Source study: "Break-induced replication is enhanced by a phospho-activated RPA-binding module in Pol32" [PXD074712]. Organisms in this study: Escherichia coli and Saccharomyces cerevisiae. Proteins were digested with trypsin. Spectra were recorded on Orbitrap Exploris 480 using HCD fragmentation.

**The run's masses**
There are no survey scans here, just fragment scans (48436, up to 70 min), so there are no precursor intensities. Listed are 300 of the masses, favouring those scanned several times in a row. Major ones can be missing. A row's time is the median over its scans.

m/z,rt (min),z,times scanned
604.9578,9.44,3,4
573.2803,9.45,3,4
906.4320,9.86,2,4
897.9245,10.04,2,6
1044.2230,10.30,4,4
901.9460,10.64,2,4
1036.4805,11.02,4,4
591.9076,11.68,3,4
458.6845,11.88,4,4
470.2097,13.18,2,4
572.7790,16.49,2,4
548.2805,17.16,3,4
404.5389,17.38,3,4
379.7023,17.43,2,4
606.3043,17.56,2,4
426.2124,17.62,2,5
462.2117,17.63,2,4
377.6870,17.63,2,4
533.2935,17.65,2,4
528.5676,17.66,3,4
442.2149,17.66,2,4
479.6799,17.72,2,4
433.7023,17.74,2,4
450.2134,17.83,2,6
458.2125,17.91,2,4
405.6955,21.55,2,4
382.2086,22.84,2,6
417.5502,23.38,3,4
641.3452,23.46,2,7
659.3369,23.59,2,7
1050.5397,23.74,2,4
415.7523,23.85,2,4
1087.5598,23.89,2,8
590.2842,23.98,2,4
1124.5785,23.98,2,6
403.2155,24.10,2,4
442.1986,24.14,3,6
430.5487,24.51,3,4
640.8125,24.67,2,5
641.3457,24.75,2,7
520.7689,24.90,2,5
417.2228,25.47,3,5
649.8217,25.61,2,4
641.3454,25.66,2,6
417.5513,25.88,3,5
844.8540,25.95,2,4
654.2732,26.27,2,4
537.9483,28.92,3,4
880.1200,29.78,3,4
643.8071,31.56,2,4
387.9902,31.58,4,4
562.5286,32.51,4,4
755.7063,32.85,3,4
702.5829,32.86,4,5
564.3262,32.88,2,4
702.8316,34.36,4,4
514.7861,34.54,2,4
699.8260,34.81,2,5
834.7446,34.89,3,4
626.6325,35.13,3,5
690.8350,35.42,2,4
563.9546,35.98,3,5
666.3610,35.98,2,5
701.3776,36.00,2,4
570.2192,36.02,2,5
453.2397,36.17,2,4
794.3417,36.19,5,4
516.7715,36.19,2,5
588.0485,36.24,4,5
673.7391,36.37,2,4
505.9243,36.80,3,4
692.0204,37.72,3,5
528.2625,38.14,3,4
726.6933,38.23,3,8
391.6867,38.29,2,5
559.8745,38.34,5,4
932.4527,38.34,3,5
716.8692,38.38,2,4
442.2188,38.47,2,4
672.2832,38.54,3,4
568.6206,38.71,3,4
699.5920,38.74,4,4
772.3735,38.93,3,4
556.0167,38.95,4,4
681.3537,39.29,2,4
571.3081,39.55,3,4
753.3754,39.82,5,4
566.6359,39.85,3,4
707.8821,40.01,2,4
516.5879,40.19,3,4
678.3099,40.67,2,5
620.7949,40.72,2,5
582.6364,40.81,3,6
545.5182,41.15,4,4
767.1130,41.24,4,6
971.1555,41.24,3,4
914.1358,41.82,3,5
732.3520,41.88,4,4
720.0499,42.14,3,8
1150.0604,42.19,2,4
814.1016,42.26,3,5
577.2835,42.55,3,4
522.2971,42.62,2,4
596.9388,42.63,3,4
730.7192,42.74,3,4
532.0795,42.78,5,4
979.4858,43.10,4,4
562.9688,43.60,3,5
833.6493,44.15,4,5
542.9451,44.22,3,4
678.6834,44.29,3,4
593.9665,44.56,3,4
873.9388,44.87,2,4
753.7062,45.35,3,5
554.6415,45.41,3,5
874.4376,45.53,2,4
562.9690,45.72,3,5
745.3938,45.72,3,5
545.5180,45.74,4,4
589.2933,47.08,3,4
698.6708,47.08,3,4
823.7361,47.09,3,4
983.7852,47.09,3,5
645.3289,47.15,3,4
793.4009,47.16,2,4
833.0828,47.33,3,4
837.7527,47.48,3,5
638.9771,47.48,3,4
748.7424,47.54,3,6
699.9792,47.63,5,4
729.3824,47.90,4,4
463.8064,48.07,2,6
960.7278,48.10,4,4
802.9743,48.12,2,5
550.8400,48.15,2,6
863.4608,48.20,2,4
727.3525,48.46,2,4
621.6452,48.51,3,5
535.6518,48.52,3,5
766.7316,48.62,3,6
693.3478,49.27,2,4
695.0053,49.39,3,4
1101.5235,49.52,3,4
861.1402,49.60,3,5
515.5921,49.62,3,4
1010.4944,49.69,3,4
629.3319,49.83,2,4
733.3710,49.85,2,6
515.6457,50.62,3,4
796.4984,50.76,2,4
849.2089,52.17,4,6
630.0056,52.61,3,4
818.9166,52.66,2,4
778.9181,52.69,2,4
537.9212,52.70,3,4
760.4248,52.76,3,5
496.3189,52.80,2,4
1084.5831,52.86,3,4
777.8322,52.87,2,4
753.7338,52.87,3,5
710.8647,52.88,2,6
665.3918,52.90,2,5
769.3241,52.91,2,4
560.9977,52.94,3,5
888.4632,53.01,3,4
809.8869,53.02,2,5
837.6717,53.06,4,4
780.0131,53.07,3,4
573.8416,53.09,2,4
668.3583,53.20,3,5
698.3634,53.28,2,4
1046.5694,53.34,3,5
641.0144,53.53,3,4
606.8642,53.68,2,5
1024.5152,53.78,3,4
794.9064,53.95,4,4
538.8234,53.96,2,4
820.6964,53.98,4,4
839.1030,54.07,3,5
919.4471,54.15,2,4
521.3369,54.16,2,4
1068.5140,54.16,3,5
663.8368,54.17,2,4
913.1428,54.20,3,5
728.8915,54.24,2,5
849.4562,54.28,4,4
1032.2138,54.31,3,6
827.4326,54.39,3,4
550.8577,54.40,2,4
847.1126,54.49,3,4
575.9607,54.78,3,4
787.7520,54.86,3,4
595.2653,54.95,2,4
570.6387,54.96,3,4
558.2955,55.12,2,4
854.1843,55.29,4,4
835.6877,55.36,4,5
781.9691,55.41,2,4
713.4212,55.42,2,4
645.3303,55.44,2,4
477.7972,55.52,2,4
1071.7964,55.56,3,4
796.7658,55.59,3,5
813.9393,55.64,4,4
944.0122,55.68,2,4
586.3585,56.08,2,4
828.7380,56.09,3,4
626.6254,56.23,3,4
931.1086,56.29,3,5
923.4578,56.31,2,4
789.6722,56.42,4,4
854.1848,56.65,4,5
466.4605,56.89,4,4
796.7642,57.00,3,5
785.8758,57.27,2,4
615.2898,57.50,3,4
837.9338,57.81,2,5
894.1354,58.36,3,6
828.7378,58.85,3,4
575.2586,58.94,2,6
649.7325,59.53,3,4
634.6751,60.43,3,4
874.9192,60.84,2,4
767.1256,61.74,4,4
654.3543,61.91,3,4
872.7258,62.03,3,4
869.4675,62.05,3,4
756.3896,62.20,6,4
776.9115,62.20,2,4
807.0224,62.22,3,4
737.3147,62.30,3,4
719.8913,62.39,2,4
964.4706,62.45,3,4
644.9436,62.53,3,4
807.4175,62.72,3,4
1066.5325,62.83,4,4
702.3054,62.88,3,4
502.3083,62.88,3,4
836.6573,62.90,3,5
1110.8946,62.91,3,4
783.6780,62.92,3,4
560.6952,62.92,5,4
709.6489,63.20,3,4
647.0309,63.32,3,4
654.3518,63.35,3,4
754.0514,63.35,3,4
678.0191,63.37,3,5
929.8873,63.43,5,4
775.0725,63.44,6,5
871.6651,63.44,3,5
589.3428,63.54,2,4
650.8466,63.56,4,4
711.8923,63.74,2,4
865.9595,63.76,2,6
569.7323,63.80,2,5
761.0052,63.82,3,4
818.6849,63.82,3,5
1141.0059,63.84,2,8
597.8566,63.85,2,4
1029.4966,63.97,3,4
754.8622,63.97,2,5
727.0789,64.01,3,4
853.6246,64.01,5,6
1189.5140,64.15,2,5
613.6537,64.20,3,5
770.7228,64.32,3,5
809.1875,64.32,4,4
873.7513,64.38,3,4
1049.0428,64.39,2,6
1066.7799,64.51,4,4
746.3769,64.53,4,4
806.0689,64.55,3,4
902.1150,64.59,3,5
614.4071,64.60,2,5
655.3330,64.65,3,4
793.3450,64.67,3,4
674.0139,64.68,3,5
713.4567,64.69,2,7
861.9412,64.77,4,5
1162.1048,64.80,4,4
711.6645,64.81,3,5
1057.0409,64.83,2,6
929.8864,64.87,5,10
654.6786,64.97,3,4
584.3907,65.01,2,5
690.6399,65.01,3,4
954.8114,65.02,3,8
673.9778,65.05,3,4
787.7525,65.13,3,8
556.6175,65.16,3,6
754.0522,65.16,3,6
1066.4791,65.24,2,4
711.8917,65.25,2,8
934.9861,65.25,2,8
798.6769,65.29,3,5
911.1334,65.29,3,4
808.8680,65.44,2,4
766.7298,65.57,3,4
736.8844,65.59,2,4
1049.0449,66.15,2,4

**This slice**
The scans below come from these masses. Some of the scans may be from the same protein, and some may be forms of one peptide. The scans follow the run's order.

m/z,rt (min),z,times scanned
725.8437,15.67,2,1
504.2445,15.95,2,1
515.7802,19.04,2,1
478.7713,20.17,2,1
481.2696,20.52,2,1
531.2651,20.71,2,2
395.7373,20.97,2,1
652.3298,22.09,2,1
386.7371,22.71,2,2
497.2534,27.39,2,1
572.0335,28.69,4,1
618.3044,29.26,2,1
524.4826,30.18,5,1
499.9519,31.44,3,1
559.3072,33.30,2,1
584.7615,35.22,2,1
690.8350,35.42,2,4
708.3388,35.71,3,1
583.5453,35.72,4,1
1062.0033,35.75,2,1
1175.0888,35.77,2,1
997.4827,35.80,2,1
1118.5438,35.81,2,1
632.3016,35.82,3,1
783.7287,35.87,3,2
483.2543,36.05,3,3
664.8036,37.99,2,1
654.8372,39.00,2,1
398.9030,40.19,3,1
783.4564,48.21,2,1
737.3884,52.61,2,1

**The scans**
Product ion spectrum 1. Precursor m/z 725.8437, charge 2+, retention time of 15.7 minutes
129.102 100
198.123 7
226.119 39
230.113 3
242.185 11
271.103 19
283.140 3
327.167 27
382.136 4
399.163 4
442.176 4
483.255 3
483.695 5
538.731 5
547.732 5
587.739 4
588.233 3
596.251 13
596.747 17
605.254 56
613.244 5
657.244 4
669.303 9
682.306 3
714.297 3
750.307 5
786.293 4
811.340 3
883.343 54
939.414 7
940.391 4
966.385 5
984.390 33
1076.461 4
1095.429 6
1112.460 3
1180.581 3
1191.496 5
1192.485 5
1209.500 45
Proposed peptide: LKPQTPEEEQHD, 99%
Protein: UDP-N-acetylmuramate--L-alanine ligase (murC, P65471)
Fragment assignments: int PQ-CO 198.123; int PQ 226.119; int QT 230.113; b2 242.185; y2 271.103; int PQT 327.167; y3-NH3 382.136; y3 399.163; y7++ 442.176; y8-H2O++ 483.695; y10-H2O++ 596.251; y10-NH3++ 596.747; y10++ 605.254; int PEEEQ 613.244; y5 657.244; y11++ 669.303; int PQTPEE 682.306; int PEEEQH 750.307; y6 786.293; y7 883.343; y8-H2O 966.385; y8 984.390; y9-NH3 1095.429; y9 1112.460; b10 1180.581; y10-H2O 1191.496; y10-NH3 1192.485; y10 1209.500

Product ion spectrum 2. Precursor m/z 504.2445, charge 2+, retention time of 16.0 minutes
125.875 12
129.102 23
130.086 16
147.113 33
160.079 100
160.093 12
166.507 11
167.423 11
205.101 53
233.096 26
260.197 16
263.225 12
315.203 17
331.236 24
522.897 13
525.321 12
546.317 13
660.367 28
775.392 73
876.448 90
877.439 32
Proposed peptide: MTDNNTALK, 99%
Protein: Ferric uptake regulation protein (fur, P0A9B1)
Fragment assignments: y1-H2O 129.102; y1-NH3 130.086; y1 147.113; a2 205.101; b2 233.096; y2 260.197; y3 331.236; y5 546.317; y6 660.367; y7 775.392; y8 876.448

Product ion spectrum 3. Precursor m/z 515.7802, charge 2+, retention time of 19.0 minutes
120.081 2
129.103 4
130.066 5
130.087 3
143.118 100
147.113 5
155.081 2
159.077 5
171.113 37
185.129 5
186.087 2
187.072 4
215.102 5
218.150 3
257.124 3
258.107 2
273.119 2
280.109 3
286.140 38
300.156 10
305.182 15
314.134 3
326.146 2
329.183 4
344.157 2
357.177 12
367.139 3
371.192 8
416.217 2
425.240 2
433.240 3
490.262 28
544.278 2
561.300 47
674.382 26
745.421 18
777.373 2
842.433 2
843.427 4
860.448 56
Proposed peptide: AVDALAGQSAK, 99%
Protein: USG-1 protein (usg, P08390)
Fragment assignments: y1-H2O 129.103; y1-NH3 130.087; a2 143.118; y1 147.113; int SA 159.077; b2 171.113; int AL 185.129; int GQ 186.087; int DA 187.072; int VD 215.102; y2 218.150; int AGQ 257.124; int GQS 273.119; b3 286.140; int DAL 300.156; y3 305.182; y7-NH3++ 329.183; int AGQS 344.157; b4 357.177; int DALA 371.192; y4-NH3 416.217; y4 433.240; y5 490.262; y6-NH3 544.278; y6 561.300; y7 674.382; y8 745.421; y9-H2O 842.433; y9-NH3 843.427; y9 860.448

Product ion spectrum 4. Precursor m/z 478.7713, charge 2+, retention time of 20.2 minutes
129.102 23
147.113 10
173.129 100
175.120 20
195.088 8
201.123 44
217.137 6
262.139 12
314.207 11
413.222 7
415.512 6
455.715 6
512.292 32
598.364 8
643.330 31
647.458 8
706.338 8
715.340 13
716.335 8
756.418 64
Proposed peptide: TVLMVTHR, 99%
Protein: Glutathione/L-cysteine transport system ATP-binding/permease protein CydC (cydC, P23886)
Fragment assignments: a2 173.129; y1 175.120; b2 201.123; b3 314.207; y3 413.222; y4 512.292; y5 643.330; y6 756.418

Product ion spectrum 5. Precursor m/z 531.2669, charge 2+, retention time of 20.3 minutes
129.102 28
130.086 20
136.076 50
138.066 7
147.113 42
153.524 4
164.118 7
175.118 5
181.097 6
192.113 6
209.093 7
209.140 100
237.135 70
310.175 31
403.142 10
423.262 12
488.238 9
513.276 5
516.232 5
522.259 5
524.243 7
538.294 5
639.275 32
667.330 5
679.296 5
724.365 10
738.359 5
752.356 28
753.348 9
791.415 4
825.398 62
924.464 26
Proposed peptide: HVSAEDLYK, 99%
Protein: Ferric uptake regulation protein (fur, P0A9B1)
Fragment assignments: y1-H2O 129.102; y1-NH3 130.086; Imm-Y 136.076; y1 147.113; a2 209.140; b2 237.135; y2 310.175; y3 423.262; precursor-H2O++ 522.259; b5 524.243; y4 538.294; b6 639.275; y5 667.330; a7 724.365; y6 738.359; b7 752.356; y7 825.398; y8 924.464

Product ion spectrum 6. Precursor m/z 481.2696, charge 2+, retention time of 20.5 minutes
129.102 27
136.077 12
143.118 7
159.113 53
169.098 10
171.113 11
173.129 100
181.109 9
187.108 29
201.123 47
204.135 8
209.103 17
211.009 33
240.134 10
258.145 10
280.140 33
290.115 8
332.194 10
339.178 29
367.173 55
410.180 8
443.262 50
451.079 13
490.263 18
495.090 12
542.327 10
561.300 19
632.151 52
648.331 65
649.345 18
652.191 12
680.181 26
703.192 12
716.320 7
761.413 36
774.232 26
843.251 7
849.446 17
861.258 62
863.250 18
Proposed peptide: SLISASAQGK, 99%
Protein: USG-1 protein (usg, P08390)
Fragment assignments: y1-H2O 129.102; a2 173.129; y2-NH3 187.108; b2 201.123; y2 204.135; y3 332.194; y5 490.263; y6 561.300; y7 648.331; y8 761.413

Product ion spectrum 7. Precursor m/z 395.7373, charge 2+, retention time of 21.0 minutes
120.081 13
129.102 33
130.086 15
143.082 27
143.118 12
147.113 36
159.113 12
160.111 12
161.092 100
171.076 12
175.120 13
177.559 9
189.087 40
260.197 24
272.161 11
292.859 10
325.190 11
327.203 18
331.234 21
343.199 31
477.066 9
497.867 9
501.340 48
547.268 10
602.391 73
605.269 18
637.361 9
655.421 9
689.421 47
Proposed peptide: TSTGLALK, 99%
Protein: PTS system fructose-specific EIIB'BC component (fruA, P20966)
Fragment assignments: y1-H2O 129.102; y1-NH3 130.086; y1 147.113; a2 161.092; b2-H2O 171.076; b2 189.087; y2 260.197; int TGL 272.161; y3 331.234; int TGLA 343.199; y5 501.340; y6 602.391; y7 689.421

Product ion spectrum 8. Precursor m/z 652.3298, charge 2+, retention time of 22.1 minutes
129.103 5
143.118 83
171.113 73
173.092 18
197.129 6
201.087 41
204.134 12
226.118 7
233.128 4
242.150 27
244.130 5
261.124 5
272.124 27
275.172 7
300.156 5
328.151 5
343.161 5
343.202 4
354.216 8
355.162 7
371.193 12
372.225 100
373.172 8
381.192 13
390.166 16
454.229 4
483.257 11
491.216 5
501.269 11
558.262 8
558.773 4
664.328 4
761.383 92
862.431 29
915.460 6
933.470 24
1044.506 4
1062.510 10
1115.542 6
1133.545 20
Proposed peptide: AVAEATPYEPAGK, 99%
Protein: PTS system fructose-specific EIIB'BC component (fruA, P20966)
Fragment assignments: y1-H2O 129.103; a2 143.118; b2 171.113; int AT 173.092; int AE 201.087; y2 204.134; int PAG 226.118; int PY-CO 233.128; b3 242.150; int PY 261.124; int AEA 272.124; y3 275.172; int VAE 300.156; y4-H2O 354.216; int EPAG 355.162; b4 371.193; y4 372.225; int AEAT 373.172; y7++ 381.192; int PYE 390.166; y5-H2O 483.257; int TPYE 491.216; y5 501.269; y6 664.328; y7 761.383; y8 862.431; y9-H2O 915.460; y9 933.470; y10-H2O 1044.506; y10 1062.510; y11-H2O 1115.542; y11 1133.545

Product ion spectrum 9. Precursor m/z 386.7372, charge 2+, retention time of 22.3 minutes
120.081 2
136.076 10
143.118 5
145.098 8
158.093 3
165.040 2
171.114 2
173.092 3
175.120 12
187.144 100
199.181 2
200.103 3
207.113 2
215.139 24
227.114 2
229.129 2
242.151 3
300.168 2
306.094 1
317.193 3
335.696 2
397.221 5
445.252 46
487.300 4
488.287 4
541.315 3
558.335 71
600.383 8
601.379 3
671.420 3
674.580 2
Proposed peptide: TLLGAAAR, 98%
Protein: PTS system fructose-specific EIIB'BC component (fruA, P20966)
Fragment assignments: int LG-CO 143.118; y1-NH3 158.093; int LG 171.114; y1 175.120; a2 187.144; int GAA 200.103; b2 215.139; y2-NH3 229.129; int LGA 242.151; y3-NH3 300.168; y3 317.193; y5 445.252; y6 558.335; y7 671.420

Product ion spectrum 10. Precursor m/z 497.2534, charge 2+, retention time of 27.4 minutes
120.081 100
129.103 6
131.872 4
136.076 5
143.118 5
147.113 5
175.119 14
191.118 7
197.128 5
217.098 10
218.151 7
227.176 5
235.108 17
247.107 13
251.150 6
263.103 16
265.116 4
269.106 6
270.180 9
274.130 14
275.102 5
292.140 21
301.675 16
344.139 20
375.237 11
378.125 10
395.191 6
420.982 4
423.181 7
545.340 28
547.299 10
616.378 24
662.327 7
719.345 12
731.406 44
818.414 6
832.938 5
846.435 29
Proposed peptide: FDDAGIVTR, 99%
Protein: Ferric uptake regulation protein (fur, P0A9B1)
Fragment assignments: Imm-F 120.081; y1 175.119; a2 235.108; b2 263.103; int GIV 270.180; y3 375.237; b3 378.125; y5 545.340; y6 616.378; y7 731.406; y8 846.435

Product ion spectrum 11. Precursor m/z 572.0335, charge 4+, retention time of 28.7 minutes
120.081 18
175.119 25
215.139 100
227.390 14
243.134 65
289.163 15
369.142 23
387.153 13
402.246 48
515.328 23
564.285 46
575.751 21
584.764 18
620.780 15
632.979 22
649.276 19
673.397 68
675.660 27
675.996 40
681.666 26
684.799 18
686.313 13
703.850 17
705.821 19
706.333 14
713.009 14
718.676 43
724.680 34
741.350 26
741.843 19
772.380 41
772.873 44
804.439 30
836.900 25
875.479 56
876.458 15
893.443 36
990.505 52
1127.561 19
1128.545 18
Proposed peptide: LEEQLEHAAHHDAMTGLLNR, 99%
Protein: Diguanylate cyclase DgcM (dgcM, P77302)
Fragment assignments: y1 175.119; a2 215.139; b2 243.134; y2 289.163; int EEQ-H2O 369.142; int EEQ 387.153; y3 402.246; y4 515.328; y10++ 564.285; y6 673.397; y18+++ 681.666; y13++ 703.850; b12++ 705.821; y19+++ 724.680; b13++ 741.350; y14++ 772.380; y7 804.439; y15++ 836.900; y8 875.479; y16++ 893.443; y9 990.505; y10 1127.561

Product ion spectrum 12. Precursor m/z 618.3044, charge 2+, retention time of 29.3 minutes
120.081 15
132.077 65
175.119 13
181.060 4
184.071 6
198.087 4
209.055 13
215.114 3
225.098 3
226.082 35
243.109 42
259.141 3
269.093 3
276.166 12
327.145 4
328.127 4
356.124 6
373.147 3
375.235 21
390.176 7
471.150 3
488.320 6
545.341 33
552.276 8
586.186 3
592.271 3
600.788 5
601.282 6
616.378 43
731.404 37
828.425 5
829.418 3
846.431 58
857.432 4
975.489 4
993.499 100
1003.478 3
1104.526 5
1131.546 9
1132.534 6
Compared with scan 10, this peptide measures about 242.10 Da heavier. The peaks in common include that scan's y1, y3, y5, y6, y7 and y8.
Proposed peptide: NQFDDAGIVTR, 99%
Protein: Ferric uptake regulation protein (fur, P0A9B1)
Fragment assignments: Imm-F 120.081; y1 175.119; a2 215.114; b2-H2O 225.098; b2-NH3 226.082; b2 243.109; y2-NH3 259.141; y2 276.166; b3-NH3 373.147; y3 375.235; b3 390.176; y4 488.320; y5 545.341; y10-H2O++ 552.276; y6 616.378; y7 731.404; y8-H2O 828.425; y8 846.431; y9-H2O 975.489; y9 993.499; y10-NH3 1104.526

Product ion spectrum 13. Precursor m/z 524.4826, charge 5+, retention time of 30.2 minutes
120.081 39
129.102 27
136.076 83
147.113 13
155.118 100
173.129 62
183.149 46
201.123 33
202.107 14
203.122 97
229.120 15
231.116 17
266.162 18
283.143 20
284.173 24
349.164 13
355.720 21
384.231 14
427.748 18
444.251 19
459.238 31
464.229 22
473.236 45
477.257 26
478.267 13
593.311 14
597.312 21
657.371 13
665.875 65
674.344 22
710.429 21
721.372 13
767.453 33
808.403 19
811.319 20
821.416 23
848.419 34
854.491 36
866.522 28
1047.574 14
Proposed peptide: VMPIMHEISHLPGGHKPLNFVHK, 60%
Protein: Diguanylate cyclase DgcM (dgcM, P77302), if the peptide is right
Fragment assignments: Imm-F 120.081; y1-H2O 129.102; y1 147.113; a2 203.122; b2 231.116; y2-H2O 266.162; y2 284.173; int PGGH 349.164; y7++ 427.748; y12+++ 444.251; int PGGHK 477.257; y12++ 665.875; int PIMHEI 721.372; y7 854.491

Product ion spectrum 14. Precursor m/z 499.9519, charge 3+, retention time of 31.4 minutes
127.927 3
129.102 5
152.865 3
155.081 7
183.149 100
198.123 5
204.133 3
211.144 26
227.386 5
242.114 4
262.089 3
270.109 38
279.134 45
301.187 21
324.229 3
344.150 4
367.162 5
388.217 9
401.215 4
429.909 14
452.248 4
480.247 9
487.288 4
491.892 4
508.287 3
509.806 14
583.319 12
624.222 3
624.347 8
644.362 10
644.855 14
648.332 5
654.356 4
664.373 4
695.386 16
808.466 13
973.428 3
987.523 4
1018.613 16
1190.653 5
Proposed peptide: PIPGDPIIAHVSPGK, 99%
Protein: Guanosine-3',5'-bis(diphosphate) 3'-pyrophosphohydrolase (spoT, P0AG25)
Fragment assignments: y1-H2O 129.102; int PG 155.081; a2 183.149; y2 204.133; b2 211.144; int SPG 242.114; int PGD 270.109; y3 301.187; int PII 324.229; int PGDP 367.162; y4 388.217; y13+++ 429.909; a5 452.248; b5 480.247; y5 487.288; y10++ 509.806; y6 624.347; y13++ 644.362; y7 695.386; y8 808.466; y10 1018.613; y12 1190.653

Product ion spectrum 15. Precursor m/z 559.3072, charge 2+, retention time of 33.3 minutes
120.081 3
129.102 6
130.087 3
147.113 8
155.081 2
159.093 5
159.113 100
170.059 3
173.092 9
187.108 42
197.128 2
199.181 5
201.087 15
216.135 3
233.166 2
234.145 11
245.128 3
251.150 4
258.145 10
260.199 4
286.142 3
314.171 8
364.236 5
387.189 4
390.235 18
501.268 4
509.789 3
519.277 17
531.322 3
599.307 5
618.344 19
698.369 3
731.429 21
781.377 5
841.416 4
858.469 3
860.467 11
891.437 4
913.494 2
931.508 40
Proposed peptide: SVAELVEGVSK, 99%
Protein: Guanosine-3',5'-bis(diphosphate) 3'-pyrophosphohydrolase (spoT, P0AG25)
Fragment assignments: y1-H2O 129.102; y1-NH3 130.087; y1 147.113; a2 159.113; int AE-CO 173.092; b2 187.108; int AE 201.087; y2-H2O 216.135; y2 234.145; b3 258.145; int VEG 286.142; int AEL 314.171; b4 387.189; y4 390.235; y5-H2O 501.268; y5 519.277; y6 618.344; y7 731.429; y8 860.467; y9-H2O 913.494; y9 931.508

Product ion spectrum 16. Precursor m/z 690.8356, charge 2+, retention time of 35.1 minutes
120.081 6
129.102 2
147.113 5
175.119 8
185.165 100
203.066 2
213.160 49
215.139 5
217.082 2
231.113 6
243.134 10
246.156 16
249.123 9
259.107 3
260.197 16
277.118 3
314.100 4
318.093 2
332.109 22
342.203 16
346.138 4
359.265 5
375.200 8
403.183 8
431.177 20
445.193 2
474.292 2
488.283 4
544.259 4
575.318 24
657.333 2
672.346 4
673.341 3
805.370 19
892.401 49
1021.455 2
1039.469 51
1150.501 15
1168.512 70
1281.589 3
Proposed peptide: VIEFSDDSIEAR, 99%
Protein: Ferric uptake regulation protein (fur, P0A9B1)
Fragment assignments: Imm-F 120.081; y1 175.119; a2 185.165; int SD 203.066; b2 213.160; int IE-CO 215.139; int IE 243.134; y2 246.156; int EF-CO 249.123; int EF-H2O 259.107; int EF 277.118; int SDD 318.093; b3 342.203; y3 375.200; int DDSI 431.177; int DSIE 445.193; y4 488.283; y5 575.318; y7 805.370; y8 892.401; y9-H2O 1021.455; y9 1039.469; y10-H2O 1150.501; y10 1168.512; y11 1281.589

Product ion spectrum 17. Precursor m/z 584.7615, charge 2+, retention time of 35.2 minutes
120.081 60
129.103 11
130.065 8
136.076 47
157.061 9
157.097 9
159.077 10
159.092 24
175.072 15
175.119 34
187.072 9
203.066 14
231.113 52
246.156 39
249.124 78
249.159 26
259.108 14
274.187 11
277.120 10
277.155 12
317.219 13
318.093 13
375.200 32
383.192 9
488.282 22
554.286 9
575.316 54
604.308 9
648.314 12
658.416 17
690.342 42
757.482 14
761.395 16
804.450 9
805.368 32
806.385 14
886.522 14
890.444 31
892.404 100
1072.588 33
Relative to scan 16, the neutral mass is about 212.15 Da lighter. Shared peaks include scan 16's y1, y2, y3, y4, y5, y7 and y8.
Proposed peptide: EFSDDSIEAR, 99%
Protein: Ferric uptake regulation protein (fur, P0A9B1)
Fragment assignments: Imm-F 120.081; int SD-CO 175.072; y1 175.119; int SD 203.066; y2 246.156; a2 249.124; b2-H2O 259.108; b2 277.120; int SDD 318.093; y3 375.200; y4 488.282; y5 575.316; y6 690.342; y7 805.368; y8 892.404

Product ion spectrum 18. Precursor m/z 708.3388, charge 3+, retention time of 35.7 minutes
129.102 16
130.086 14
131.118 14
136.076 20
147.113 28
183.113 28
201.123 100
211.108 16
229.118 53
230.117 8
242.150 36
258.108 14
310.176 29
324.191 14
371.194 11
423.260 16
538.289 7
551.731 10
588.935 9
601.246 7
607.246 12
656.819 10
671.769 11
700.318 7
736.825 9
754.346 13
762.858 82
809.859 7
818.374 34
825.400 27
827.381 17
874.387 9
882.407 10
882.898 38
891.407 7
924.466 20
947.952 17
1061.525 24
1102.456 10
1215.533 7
Compared with scan 5, the neutral mass is about 1061.48 Da heavier. Shared peaks include that scan's y1, y2, y3, y4, y7 and y8.
Proposed peptide: EVLQEPDNHHVSAEDLYK, 99%
Protein: Ferric uptake regulation protein (fur, P0A9B1)
Fragment assignments: y1-H2O 129.102; y1-NH3 130.086; Imm-Y 136.076; y1 147.113; a2 201.123; b2-H2O 211.108; b2 229.118; int LQ 242.150; int QE 258.108; y2 310.176; b3-H2O 324.191; int LQE 371.194; y3 423.260; y4 538.289; int PDNHH 601.246; y11++ 656.819; int PDNHHV 700.318; y13-NH3++ 754.346; y13++ 762.858; y14-H2O++ 818.374; y7 825.400; y14++ 827.381; y15-H2O++ 882.407; y15-NH3++ 882.898; y15++ 891.407; y8 924.466; y16++ 947.952; y9 1061.525

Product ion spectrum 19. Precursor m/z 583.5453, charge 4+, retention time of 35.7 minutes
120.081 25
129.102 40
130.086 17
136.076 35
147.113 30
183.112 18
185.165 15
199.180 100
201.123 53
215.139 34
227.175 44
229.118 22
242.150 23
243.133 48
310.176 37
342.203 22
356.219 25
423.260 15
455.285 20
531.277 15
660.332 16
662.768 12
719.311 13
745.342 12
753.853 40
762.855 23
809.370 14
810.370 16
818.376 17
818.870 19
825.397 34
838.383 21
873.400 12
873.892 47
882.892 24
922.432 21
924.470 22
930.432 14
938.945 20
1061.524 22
Compared with scan 18, this peptide measures about 208.16 Da heavier. Shared peaks include scan 18's y1, y2, y3, y7, y8 and y9.
Proposed peptide: ILEVLQEPD[-18.0106]NHHVSAEDLYK, 65%; alternatively ILEVLQE[-18.0106]PDNHHVSAEDLYK, 20%
Same sequence; the site is what is uncertain.
Protein: Ferric uptake regulation protein (fur, P0A9B1)
Fragment assignments for the leading candidate: y1-H2O 129.102; y1-NH3 130.086; Imm-Y 136.076; y1 147.113; a2 199.180; int EV-CO 201.123; int LE-CO 215.139; b2 227.175; int EV 229.118; int LQ 242.150; int LE 243.133; y2 310.176; int LEV 342.203; b3 356.219; y3 423.260; b4 455.285; y13-NH3++ 745.342; y13++ 753.853; y14-H2O++ 809.370; y14++ 818.376; y14++ iso1 818.870; y7 825.397; y15-H2O++ 873.400; y15-NH3++ 873.892; y8 924.470; y16-NH3++ 930.432; y16++ 938.945; y9 1061.524

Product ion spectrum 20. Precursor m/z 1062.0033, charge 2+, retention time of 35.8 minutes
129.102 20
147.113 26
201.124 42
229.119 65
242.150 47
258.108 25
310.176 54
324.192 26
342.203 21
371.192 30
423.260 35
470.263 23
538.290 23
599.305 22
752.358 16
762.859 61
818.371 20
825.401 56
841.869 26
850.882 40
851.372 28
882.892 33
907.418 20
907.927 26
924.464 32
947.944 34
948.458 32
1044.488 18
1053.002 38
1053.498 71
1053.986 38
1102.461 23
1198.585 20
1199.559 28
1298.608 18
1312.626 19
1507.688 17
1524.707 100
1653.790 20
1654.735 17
The same neutral mass as scan 18, in a different charge state and at about the same time. The peaks in common include that scan's y1, y2, y3, y4, y7, y8, y13++ and y16++.
Proposed peptide: EVLQEPDNHHVSAEDLYK, 99%
Protein: Ferric uptake regulation protein (fur, P0A9B1)
Fragment assignments: y1-H2O 129.102; y1 147.113; a2 201.124; b2 229.119; int LQ 242.150; int QE 258.108; y2 310.176; b3-H2O 324.192; b3 342.203; int LQE 371.192; y3 423.260; b4 470.263; y4 538.290; b5 599.305; y13++ 762.859; y14-H2O++ 818.371; y7 825.401; b15-H2O++ 841.869; b15++ 850.882; y15-NH3++ 882.892; b16++ 907.418; b16++ iso1 907.927; y8 924.464; y16++ 947.944; b9-H2O 1044.488; precursor-H2O++ 1053.002; precursor-NH3++ 1053.498; y10 1198.585; b10 1199.559; b11 1298.608; y11 1312.626; y13-NH3 1507.688; y13 1524.707

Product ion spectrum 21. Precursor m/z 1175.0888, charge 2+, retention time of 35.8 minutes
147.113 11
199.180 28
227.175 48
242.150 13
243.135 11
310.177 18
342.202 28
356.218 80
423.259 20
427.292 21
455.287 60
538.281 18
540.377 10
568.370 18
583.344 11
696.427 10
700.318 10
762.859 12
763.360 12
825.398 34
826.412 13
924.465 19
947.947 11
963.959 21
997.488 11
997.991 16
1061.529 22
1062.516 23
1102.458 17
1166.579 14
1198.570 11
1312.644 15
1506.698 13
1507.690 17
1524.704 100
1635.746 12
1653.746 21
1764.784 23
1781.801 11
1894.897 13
Against scan 18, this peptide measures about 226.17 Da heavier. Recurring here: that scan's y2, y3, y4, y7, y8, y9, y13++ and y16++. Moved by the same mass: that scan's b2 to 455.287 (b4 here).
Proposed peptide: ILEVLQEPDNHHVSAEDLYK, 99%
Protein: Ferric uptake regulation protein (fur, P0A9B1)
Fragment assignments: y1 147.113; a2 199.180; b2 227.175; int LQ 242.150; int LE 243.135; y2 310.177; int LEV 342.202; b3 356.218; y3 423.259; a4 427.292; b4 455.287; y4 538.281; a5 540.377; b5 568.370; b6 696.427; int PDNHHV 700.318; y13++ 762.859; y13++ iso1 763.360; y7 825.398; y8 924.465; y16++ 947.947; b17++ 963.959; y17++ 997.488; y17++ iso1 997.991; y9 1061.529; precursor-NH3++ 1166.579; y10 1198.570; y13-H2O 1506.698; y13-NH3 1507.690; y13 1524.704; y14-H2O 1635.746; y14 1653.746; y15-NH3 1764.784; y15 1781.801; y16 1894.897

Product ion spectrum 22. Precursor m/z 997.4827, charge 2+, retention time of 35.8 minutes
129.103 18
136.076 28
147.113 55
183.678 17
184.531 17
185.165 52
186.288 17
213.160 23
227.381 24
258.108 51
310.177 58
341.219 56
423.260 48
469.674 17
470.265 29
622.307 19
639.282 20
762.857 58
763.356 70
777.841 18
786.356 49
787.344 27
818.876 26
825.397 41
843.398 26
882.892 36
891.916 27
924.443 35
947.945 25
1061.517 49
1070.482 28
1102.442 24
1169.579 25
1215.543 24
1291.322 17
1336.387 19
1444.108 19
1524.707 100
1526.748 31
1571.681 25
Compared with scan 20, this peptide measures about 129.04 Da lighter. Recurring here: that scan's y1, y2, y3, y7, y13, y13++ and y16++. Shifted by that mass, divided by the ion's charge: that scan's b3 to 213.160 (b2 here), b4 to 341.219 (b3 here), b5 to 470.265 (b4 here), b11 to 1169.579 (b10 here), b15++ to 786.356 (b14++ here).
Proposed peptide: VLQEPDNHHVSAEDLYK, 99%
Protein: Ferric uptake regulation protein (fur, P0A9B1)
Fragment assignments: y1-H2O 129.103; Imm-Y 136.076; y1 147.113; a2 185.165; b2 213.160; int QE 258.108; y2 310.177; b3 341.219; y3 423.260; b4 470.265; y13++ 762.857; y13++ iso1 763.356; b14-NH3++ 777.841; b14++ 786.356; y14-NH3++ 818.876; y7 825.397; y15-NH3++ 882.892; b16++ 924.443; y16++ 947.945; y9 1061.517; b10 1169.579; y13 1524.707

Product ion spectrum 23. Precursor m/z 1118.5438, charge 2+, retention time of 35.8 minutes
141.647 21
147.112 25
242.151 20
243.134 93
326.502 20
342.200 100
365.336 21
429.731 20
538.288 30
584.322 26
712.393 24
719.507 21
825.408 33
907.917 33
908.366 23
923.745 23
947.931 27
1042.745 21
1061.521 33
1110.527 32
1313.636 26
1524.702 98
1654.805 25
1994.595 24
Relative to scan 18, this peptide measures about 113.08 Da heavier. Shared peaks include scan 18's y1, y4, y7, y9 and y16++. Shifted by that mass: that scan's b2 to 342.200 (b3 here).
Proposed peptide: LEVLQEPDNHHVSAEDLYK, 90%
Protein: Ferric uptake regulation protein (fur, P0A9B1)
Fragment assignments: y1 147.112; int LQ 242.151; b2 243.134; b3 342.200; y4 538.288; b6 712.393; y7 825.408; y16++ 947.931; y9 1061.521; y13 1524.702

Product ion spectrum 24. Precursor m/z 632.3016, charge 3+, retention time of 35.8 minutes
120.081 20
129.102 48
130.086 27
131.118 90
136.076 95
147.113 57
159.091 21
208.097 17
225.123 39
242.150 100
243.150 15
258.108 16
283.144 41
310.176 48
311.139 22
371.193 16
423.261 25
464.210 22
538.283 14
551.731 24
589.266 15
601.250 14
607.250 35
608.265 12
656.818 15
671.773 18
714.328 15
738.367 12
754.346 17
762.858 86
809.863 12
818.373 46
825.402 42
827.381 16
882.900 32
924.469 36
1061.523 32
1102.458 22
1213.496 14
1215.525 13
Relative to scan 22, the neutral mass is about 99.07 Da lighter. Recurring here: scan 22's y1, y2, y3, y7, y9 and y13++. Moved by the same mass: scan 22's b3 to 242.150 (b2 here), b4 to 371.193 (b3 here).
Proposed peptide: LQEPDNHHVSAEDLYK, 99%
Protein: Ferric uptake regulation protein (fur, P0A9B1)
Fragment assignments: y1-H2O 129.102; y1-NH3 130.086; Imm-Y 136.076; y1 147.113; b2-NH3 225.123; b2 242.150; int QE 258.108; y2 310.176; b3 371.193; y3 423.261; y4 538.283; int PDNHH 601.250; y11++ 656.818; y12++ 714.328; y6 738.367; y13-NH3++ 754.346; y13++ 762.858; y14-H2O++ 818.373; y7 825.402; y14++ 827.381; y15-NH3++ 882.900; y8 924.469; y9 1061.523

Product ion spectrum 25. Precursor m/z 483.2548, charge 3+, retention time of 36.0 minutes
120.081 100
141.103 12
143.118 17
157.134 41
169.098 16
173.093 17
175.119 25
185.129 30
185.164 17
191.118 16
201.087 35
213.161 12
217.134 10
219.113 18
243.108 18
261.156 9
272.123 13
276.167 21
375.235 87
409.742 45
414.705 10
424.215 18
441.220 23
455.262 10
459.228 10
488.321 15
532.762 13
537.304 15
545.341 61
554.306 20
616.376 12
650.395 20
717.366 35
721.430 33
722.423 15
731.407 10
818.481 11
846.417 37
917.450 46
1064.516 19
Relative to scan 12, the neutral mass is about 212.15 Da heavier. Recurring here: that scan's y1, y2, y3, y4, y5, y6 and y7. Moved by the same mass: scan 12's b2 to 455.262 (b4 here).
Proposed peptide: VLNQFDDAGIVTR, 99%
Protein: Ferric uptake regulation protein (fur, P0A9B1)
Fragment assignments: Imm-F 120.081; y1 175.119; a2 185.164; b2 213.161; int NQ 243.108; y2 276.167; y3 375.235; b4 455.262; y4 488.321; y5 545.341; y6 616.376; b6 717.366; y7 731.407
Likely interfering peptide: FPAIIYGGK/2 at m/z 483.28, with y3 261.156; y5 537.304; y7 721.430; y8 818.481

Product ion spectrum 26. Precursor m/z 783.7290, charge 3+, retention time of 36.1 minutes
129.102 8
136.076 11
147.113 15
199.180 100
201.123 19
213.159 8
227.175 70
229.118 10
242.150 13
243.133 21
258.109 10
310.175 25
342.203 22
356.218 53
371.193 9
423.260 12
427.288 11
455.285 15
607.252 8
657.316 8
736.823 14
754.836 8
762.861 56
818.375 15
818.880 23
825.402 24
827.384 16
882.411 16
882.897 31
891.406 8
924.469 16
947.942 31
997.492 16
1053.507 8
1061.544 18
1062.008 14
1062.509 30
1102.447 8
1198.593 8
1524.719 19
The same neutral mass as scan 21, in a different charge state and at about the same time. Recurring here: that scan's y7, y8, y9, y10, y13, y13++, y16++ and y17++.
Proposed peptide: ILEVLQEPDNHHVSAEDLYK, 99%
Protein: Ferric uptake regulation protein (fur, P0A9B1)
Fragment assignments: y1-H2O 129.102; Imm-Y 136.076; y1 147.113; a2 199.180; int EV-CO 201.123; int VL 213.159; b2 227.175; int EV 229.118; int LQ 242.150; int LE 243.133; int QE 258.109; y2 310.175; int LEV 342.203; b3 356.218; int LQE 371.193; y3 423.260; b4 455.285; y13++ 762.861; y14-H2O++ 818.375; y14-NH3++ 818.880; y7 825.402; y14++ 827.384; y15-H2O++ 882.411; y15-NH3++ 882.897; y15++ 891.406; y8 924.469; y16++ 947.942; y17++ 997.492; y18-NH3++ 1053.507; y9 1061.544; y18++ 1062.008; y18++ iso1 1062.509; y10 1198.593; y13 1524.719

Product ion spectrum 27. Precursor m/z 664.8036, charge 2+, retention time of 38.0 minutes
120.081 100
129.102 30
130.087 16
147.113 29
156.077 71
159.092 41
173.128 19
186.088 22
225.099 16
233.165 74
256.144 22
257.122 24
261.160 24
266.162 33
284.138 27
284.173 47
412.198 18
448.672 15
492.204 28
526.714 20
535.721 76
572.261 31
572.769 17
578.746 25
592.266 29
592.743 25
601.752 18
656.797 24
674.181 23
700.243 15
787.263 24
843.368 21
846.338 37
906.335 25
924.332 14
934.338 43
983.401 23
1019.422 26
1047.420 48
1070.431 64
Proposed peptide: ANPWQQFAETH, 35%
Protein: Small ribosomal subunit protein bS1 (rpsA, P0AG69), if the peptide is right
Fragment assignments: Imm-F 120.081; y1 156.077; Imm-W 159.092; b2 186.088; y2 257.122; int PWQ 412.198; y9++ 572.261; y7-NH3 843.368

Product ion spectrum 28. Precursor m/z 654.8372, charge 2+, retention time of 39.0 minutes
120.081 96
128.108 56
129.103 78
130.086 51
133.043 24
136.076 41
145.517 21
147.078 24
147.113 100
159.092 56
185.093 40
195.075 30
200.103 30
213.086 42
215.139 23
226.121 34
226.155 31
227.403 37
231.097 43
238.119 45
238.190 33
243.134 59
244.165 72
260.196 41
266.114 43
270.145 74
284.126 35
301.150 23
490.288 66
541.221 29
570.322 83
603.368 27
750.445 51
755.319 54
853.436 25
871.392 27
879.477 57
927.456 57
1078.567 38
Proposed peptide: ETAQEFITEIK, 99%
Protein: Guanosine-3',5'-bis(diphosphate) 3'-pyrophosphohydrolase (spoT, P0AG25)
Fragment assignments: Imm-F 120.081; y1-H2O 129.103; y1-NH3 130.086; y1 147.113; b2-H2O 213.086; b2 231.097; y2 260.196; b3-H2O 284.126; int TAQ 301.150; y4 490.288; b5-H2O 541.221; y5 603.368; y6 750.445; y7 879.477; y9 1078.567

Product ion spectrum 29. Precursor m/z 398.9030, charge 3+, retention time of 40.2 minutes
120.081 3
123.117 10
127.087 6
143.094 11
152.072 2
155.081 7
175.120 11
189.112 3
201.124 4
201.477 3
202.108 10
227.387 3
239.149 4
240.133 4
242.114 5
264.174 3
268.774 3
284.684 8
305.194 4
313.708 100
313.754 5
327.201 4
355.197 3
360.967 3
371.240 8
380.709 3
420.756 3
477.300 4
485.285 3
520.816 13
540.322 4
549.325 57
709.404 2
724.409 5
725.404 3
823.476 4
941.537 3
Proposed peptide: PGSLVDVRPVR, 99%
Protein: Small ribosomal subunit protein bS1 (rpsA, P0AG69)
Fragment assignments: a2 127.087; b2 155.081; y1 175.120; int SL 201.124; b3 242.114; y4++ 264.174; y5-NH3++ 305.194; y5++ 313.708; a4 327.201; b4 355.197; y3 371.240; y7++ 420.756; y8++ 477.300; y9++ 520.816; y10-H2O++ 540.322; y10++ 549.325; y6-NH3 724.409; y7-NH3 823.476

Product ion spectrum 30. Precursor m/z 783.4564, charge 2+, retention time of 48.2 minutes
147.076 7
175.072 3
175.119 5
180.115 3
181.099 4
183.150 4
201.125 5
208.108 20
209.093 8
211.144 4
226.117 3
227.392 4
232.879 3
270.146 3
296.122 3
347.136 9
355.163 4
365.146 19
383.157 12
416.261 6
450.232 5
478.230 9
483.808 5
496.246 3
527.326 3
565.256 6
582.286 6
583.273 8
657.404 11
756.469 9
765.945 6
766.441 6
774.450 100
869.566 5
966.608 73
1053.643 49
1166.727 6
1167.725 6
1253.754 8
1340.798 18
Proposed peptide: QPSSLSPLVQLAGIR, 99%
Protein: Spermidine/putrescine import ATP-binding protein PotA (potA, P69876)
Fragment assignments: int SS-CO 147.076; int SS 175.072; y1 175.119; int PL-CO 183.150; int SL 201.125; b2-H2O 208.108; b2-NH3 209.093; int PL 211.144; b2 226.117; b3-NH3 296.122; b4-NH3 383.157; y4 416.261; y9++ 483.808; b5-NH3 496.246; y10++ 527.326; b6-H2O 582.286; b6-NH3 583.273; y6 657.404; y7 756.469; precursor-H2O++ 774.450; y8 869.566; y9 966.608; y10 1053.643; y11 1166.727; y11 iso1 1167.725; y12 1253.754; y13 1340.798

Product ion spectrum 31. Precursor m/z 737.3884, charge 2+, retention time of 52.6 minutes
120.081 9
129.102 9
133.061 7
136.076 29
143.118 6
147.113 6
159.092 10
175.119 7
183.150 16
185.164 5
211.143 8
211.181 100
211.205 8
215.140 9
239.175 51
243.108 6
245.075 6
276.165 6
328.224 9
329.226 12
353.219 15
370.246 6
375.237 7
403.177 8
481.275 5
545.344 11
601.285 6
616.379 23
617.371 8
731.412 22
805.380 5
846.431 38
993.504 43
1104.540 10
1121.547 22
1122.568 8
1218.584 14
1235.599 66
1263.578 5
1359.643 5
Compared with scan 25, the neutral mass is about 26.02 Da heavier. The peaks in common include scan 25's y1, y2, y3, y5, y6 and y7. Moved by the same mass: scan 25's b2 to 239.175, b4 to 481.275.
Proposed peptide: [+26.0157]-VLNQFDDAGIVTR, 75%
Protein: Ferric uptake regulation protein (fur, P0A9B1), if the peptide is right
Fragment assignments: Imm-F 120.081; y1 175.119; a2 211.181; b2 239.175; int NQ 243.108; y2 276.165; b3 353.219; y3 375.237; b4 481.275; y5 545.344; y6 616.379; y7 731.412; y8 846.431; y9 993.504; y10-NH3 1104.540; y10 1121.547; y11-NH3 1218.584; y11 1235.599

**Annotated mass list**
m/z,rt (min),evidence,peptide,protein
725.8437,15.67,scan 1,LKPQTPEEEQHD,murC
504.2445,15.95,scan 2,MTDNNTALK,fur
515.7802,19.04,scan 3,AVDALAGQSAK,usg
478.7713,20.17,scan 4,TVLMVTHR,cydC
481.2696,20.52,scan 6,SLISASAQGK,usg
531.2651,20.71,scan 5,HVSAEDLYK,fur
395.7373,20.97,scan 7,TSTGLALK,fruA
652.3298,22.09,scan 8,AVAEATPYEPAGK,fruA
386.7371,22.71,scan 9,TLLGAAAR,fruA
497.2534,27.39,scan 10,FDDAGIVTR,fur
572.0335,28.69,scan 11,LEEQLEHAAHHDAMTGLLNR,dgcM
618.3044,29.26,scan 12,NQFDDAGIVTR,fur
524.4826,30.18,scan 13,VMPIMHEISHLPGGHKPLNFVHK (uncertain),"dgcM, if the peptide is right"
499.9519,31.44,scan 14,PIPGDPIIAHVSPGK,spoT
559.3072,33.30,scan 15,SVAELVEGVSK,spoT
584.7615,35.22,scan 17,EFSDDSIEAR,fur
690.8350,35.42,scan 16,VIEFSDDSIEAR,fur
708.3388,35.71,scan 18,EVLQEPDNHHVSAEDLYK,fur
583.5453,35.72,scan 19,ILEVLQEPD[-18.0106]NHHVSAEDLYK (site uncertain),fur
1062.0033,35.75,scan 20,EVLQEPDNHHVSAEDLYK,fur
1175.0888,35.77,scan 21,ILEVLQEPDNHHVSAEDLYK,fur
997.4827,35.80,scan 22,VLQEPDNHHVSAEDLYK,fur
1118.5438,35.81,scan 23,LEVLQEPDNHHVSAEDLYK,fur
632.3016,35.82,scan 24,LQEPDNHHVSAEDLYK,fur
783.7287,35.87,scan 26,ILEVLQEPDNHHVSAEDLYK,fur
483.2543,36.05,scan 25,VLNQFDDAGIVTR,fur
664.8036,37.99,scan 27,ANPWQQFAETH (only a guess),"rpsA, if the peptide is right"
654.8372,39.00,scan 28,ETAQEFITEIK,spoT
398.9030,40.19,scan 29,PGSLVDVRPVR,rpsA
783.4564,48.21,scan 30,QPSSLSPLVQLAGIR,potA
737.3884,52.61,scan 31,[+26.0157]-VLNQFDDAGIVTR (uncertain),"fur, if the peptide is right"

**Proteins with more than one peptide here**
- Scans 2, 5, 10, 12, 16, 17, 18, 19, 20, 21, 22, 23, 24, 25 and 26: 12 peptides of Ferric uptake regulation protein (fur, P0A9B1). These scans cover residues 1-9, 22-41, 58-70 and 99-110 of its 148 residues. Scan 31 may belong here too.
- Scans 3 and 6: 2 peptides of USG-1 protein (usg, P08390). These scans cover residues 157-166 and 168-178 of its 337 residues.
- Scans 7, 8 and 9: 3 peptides of PTS system fructose-specific EIIB'BC component (fruA, P20966). These scans cover residues 21-28, 183-190 and 199-211 of its 563 residues.
- Scans 14, 15 and 28: 3 peptides of Guanosine-3',5'-bis(diphosphate) 3'-pyrophosphohydrolase (spoT, P0AG25). These scans cover residues 92-102, 576-590 and 620-630 of its 702 residues.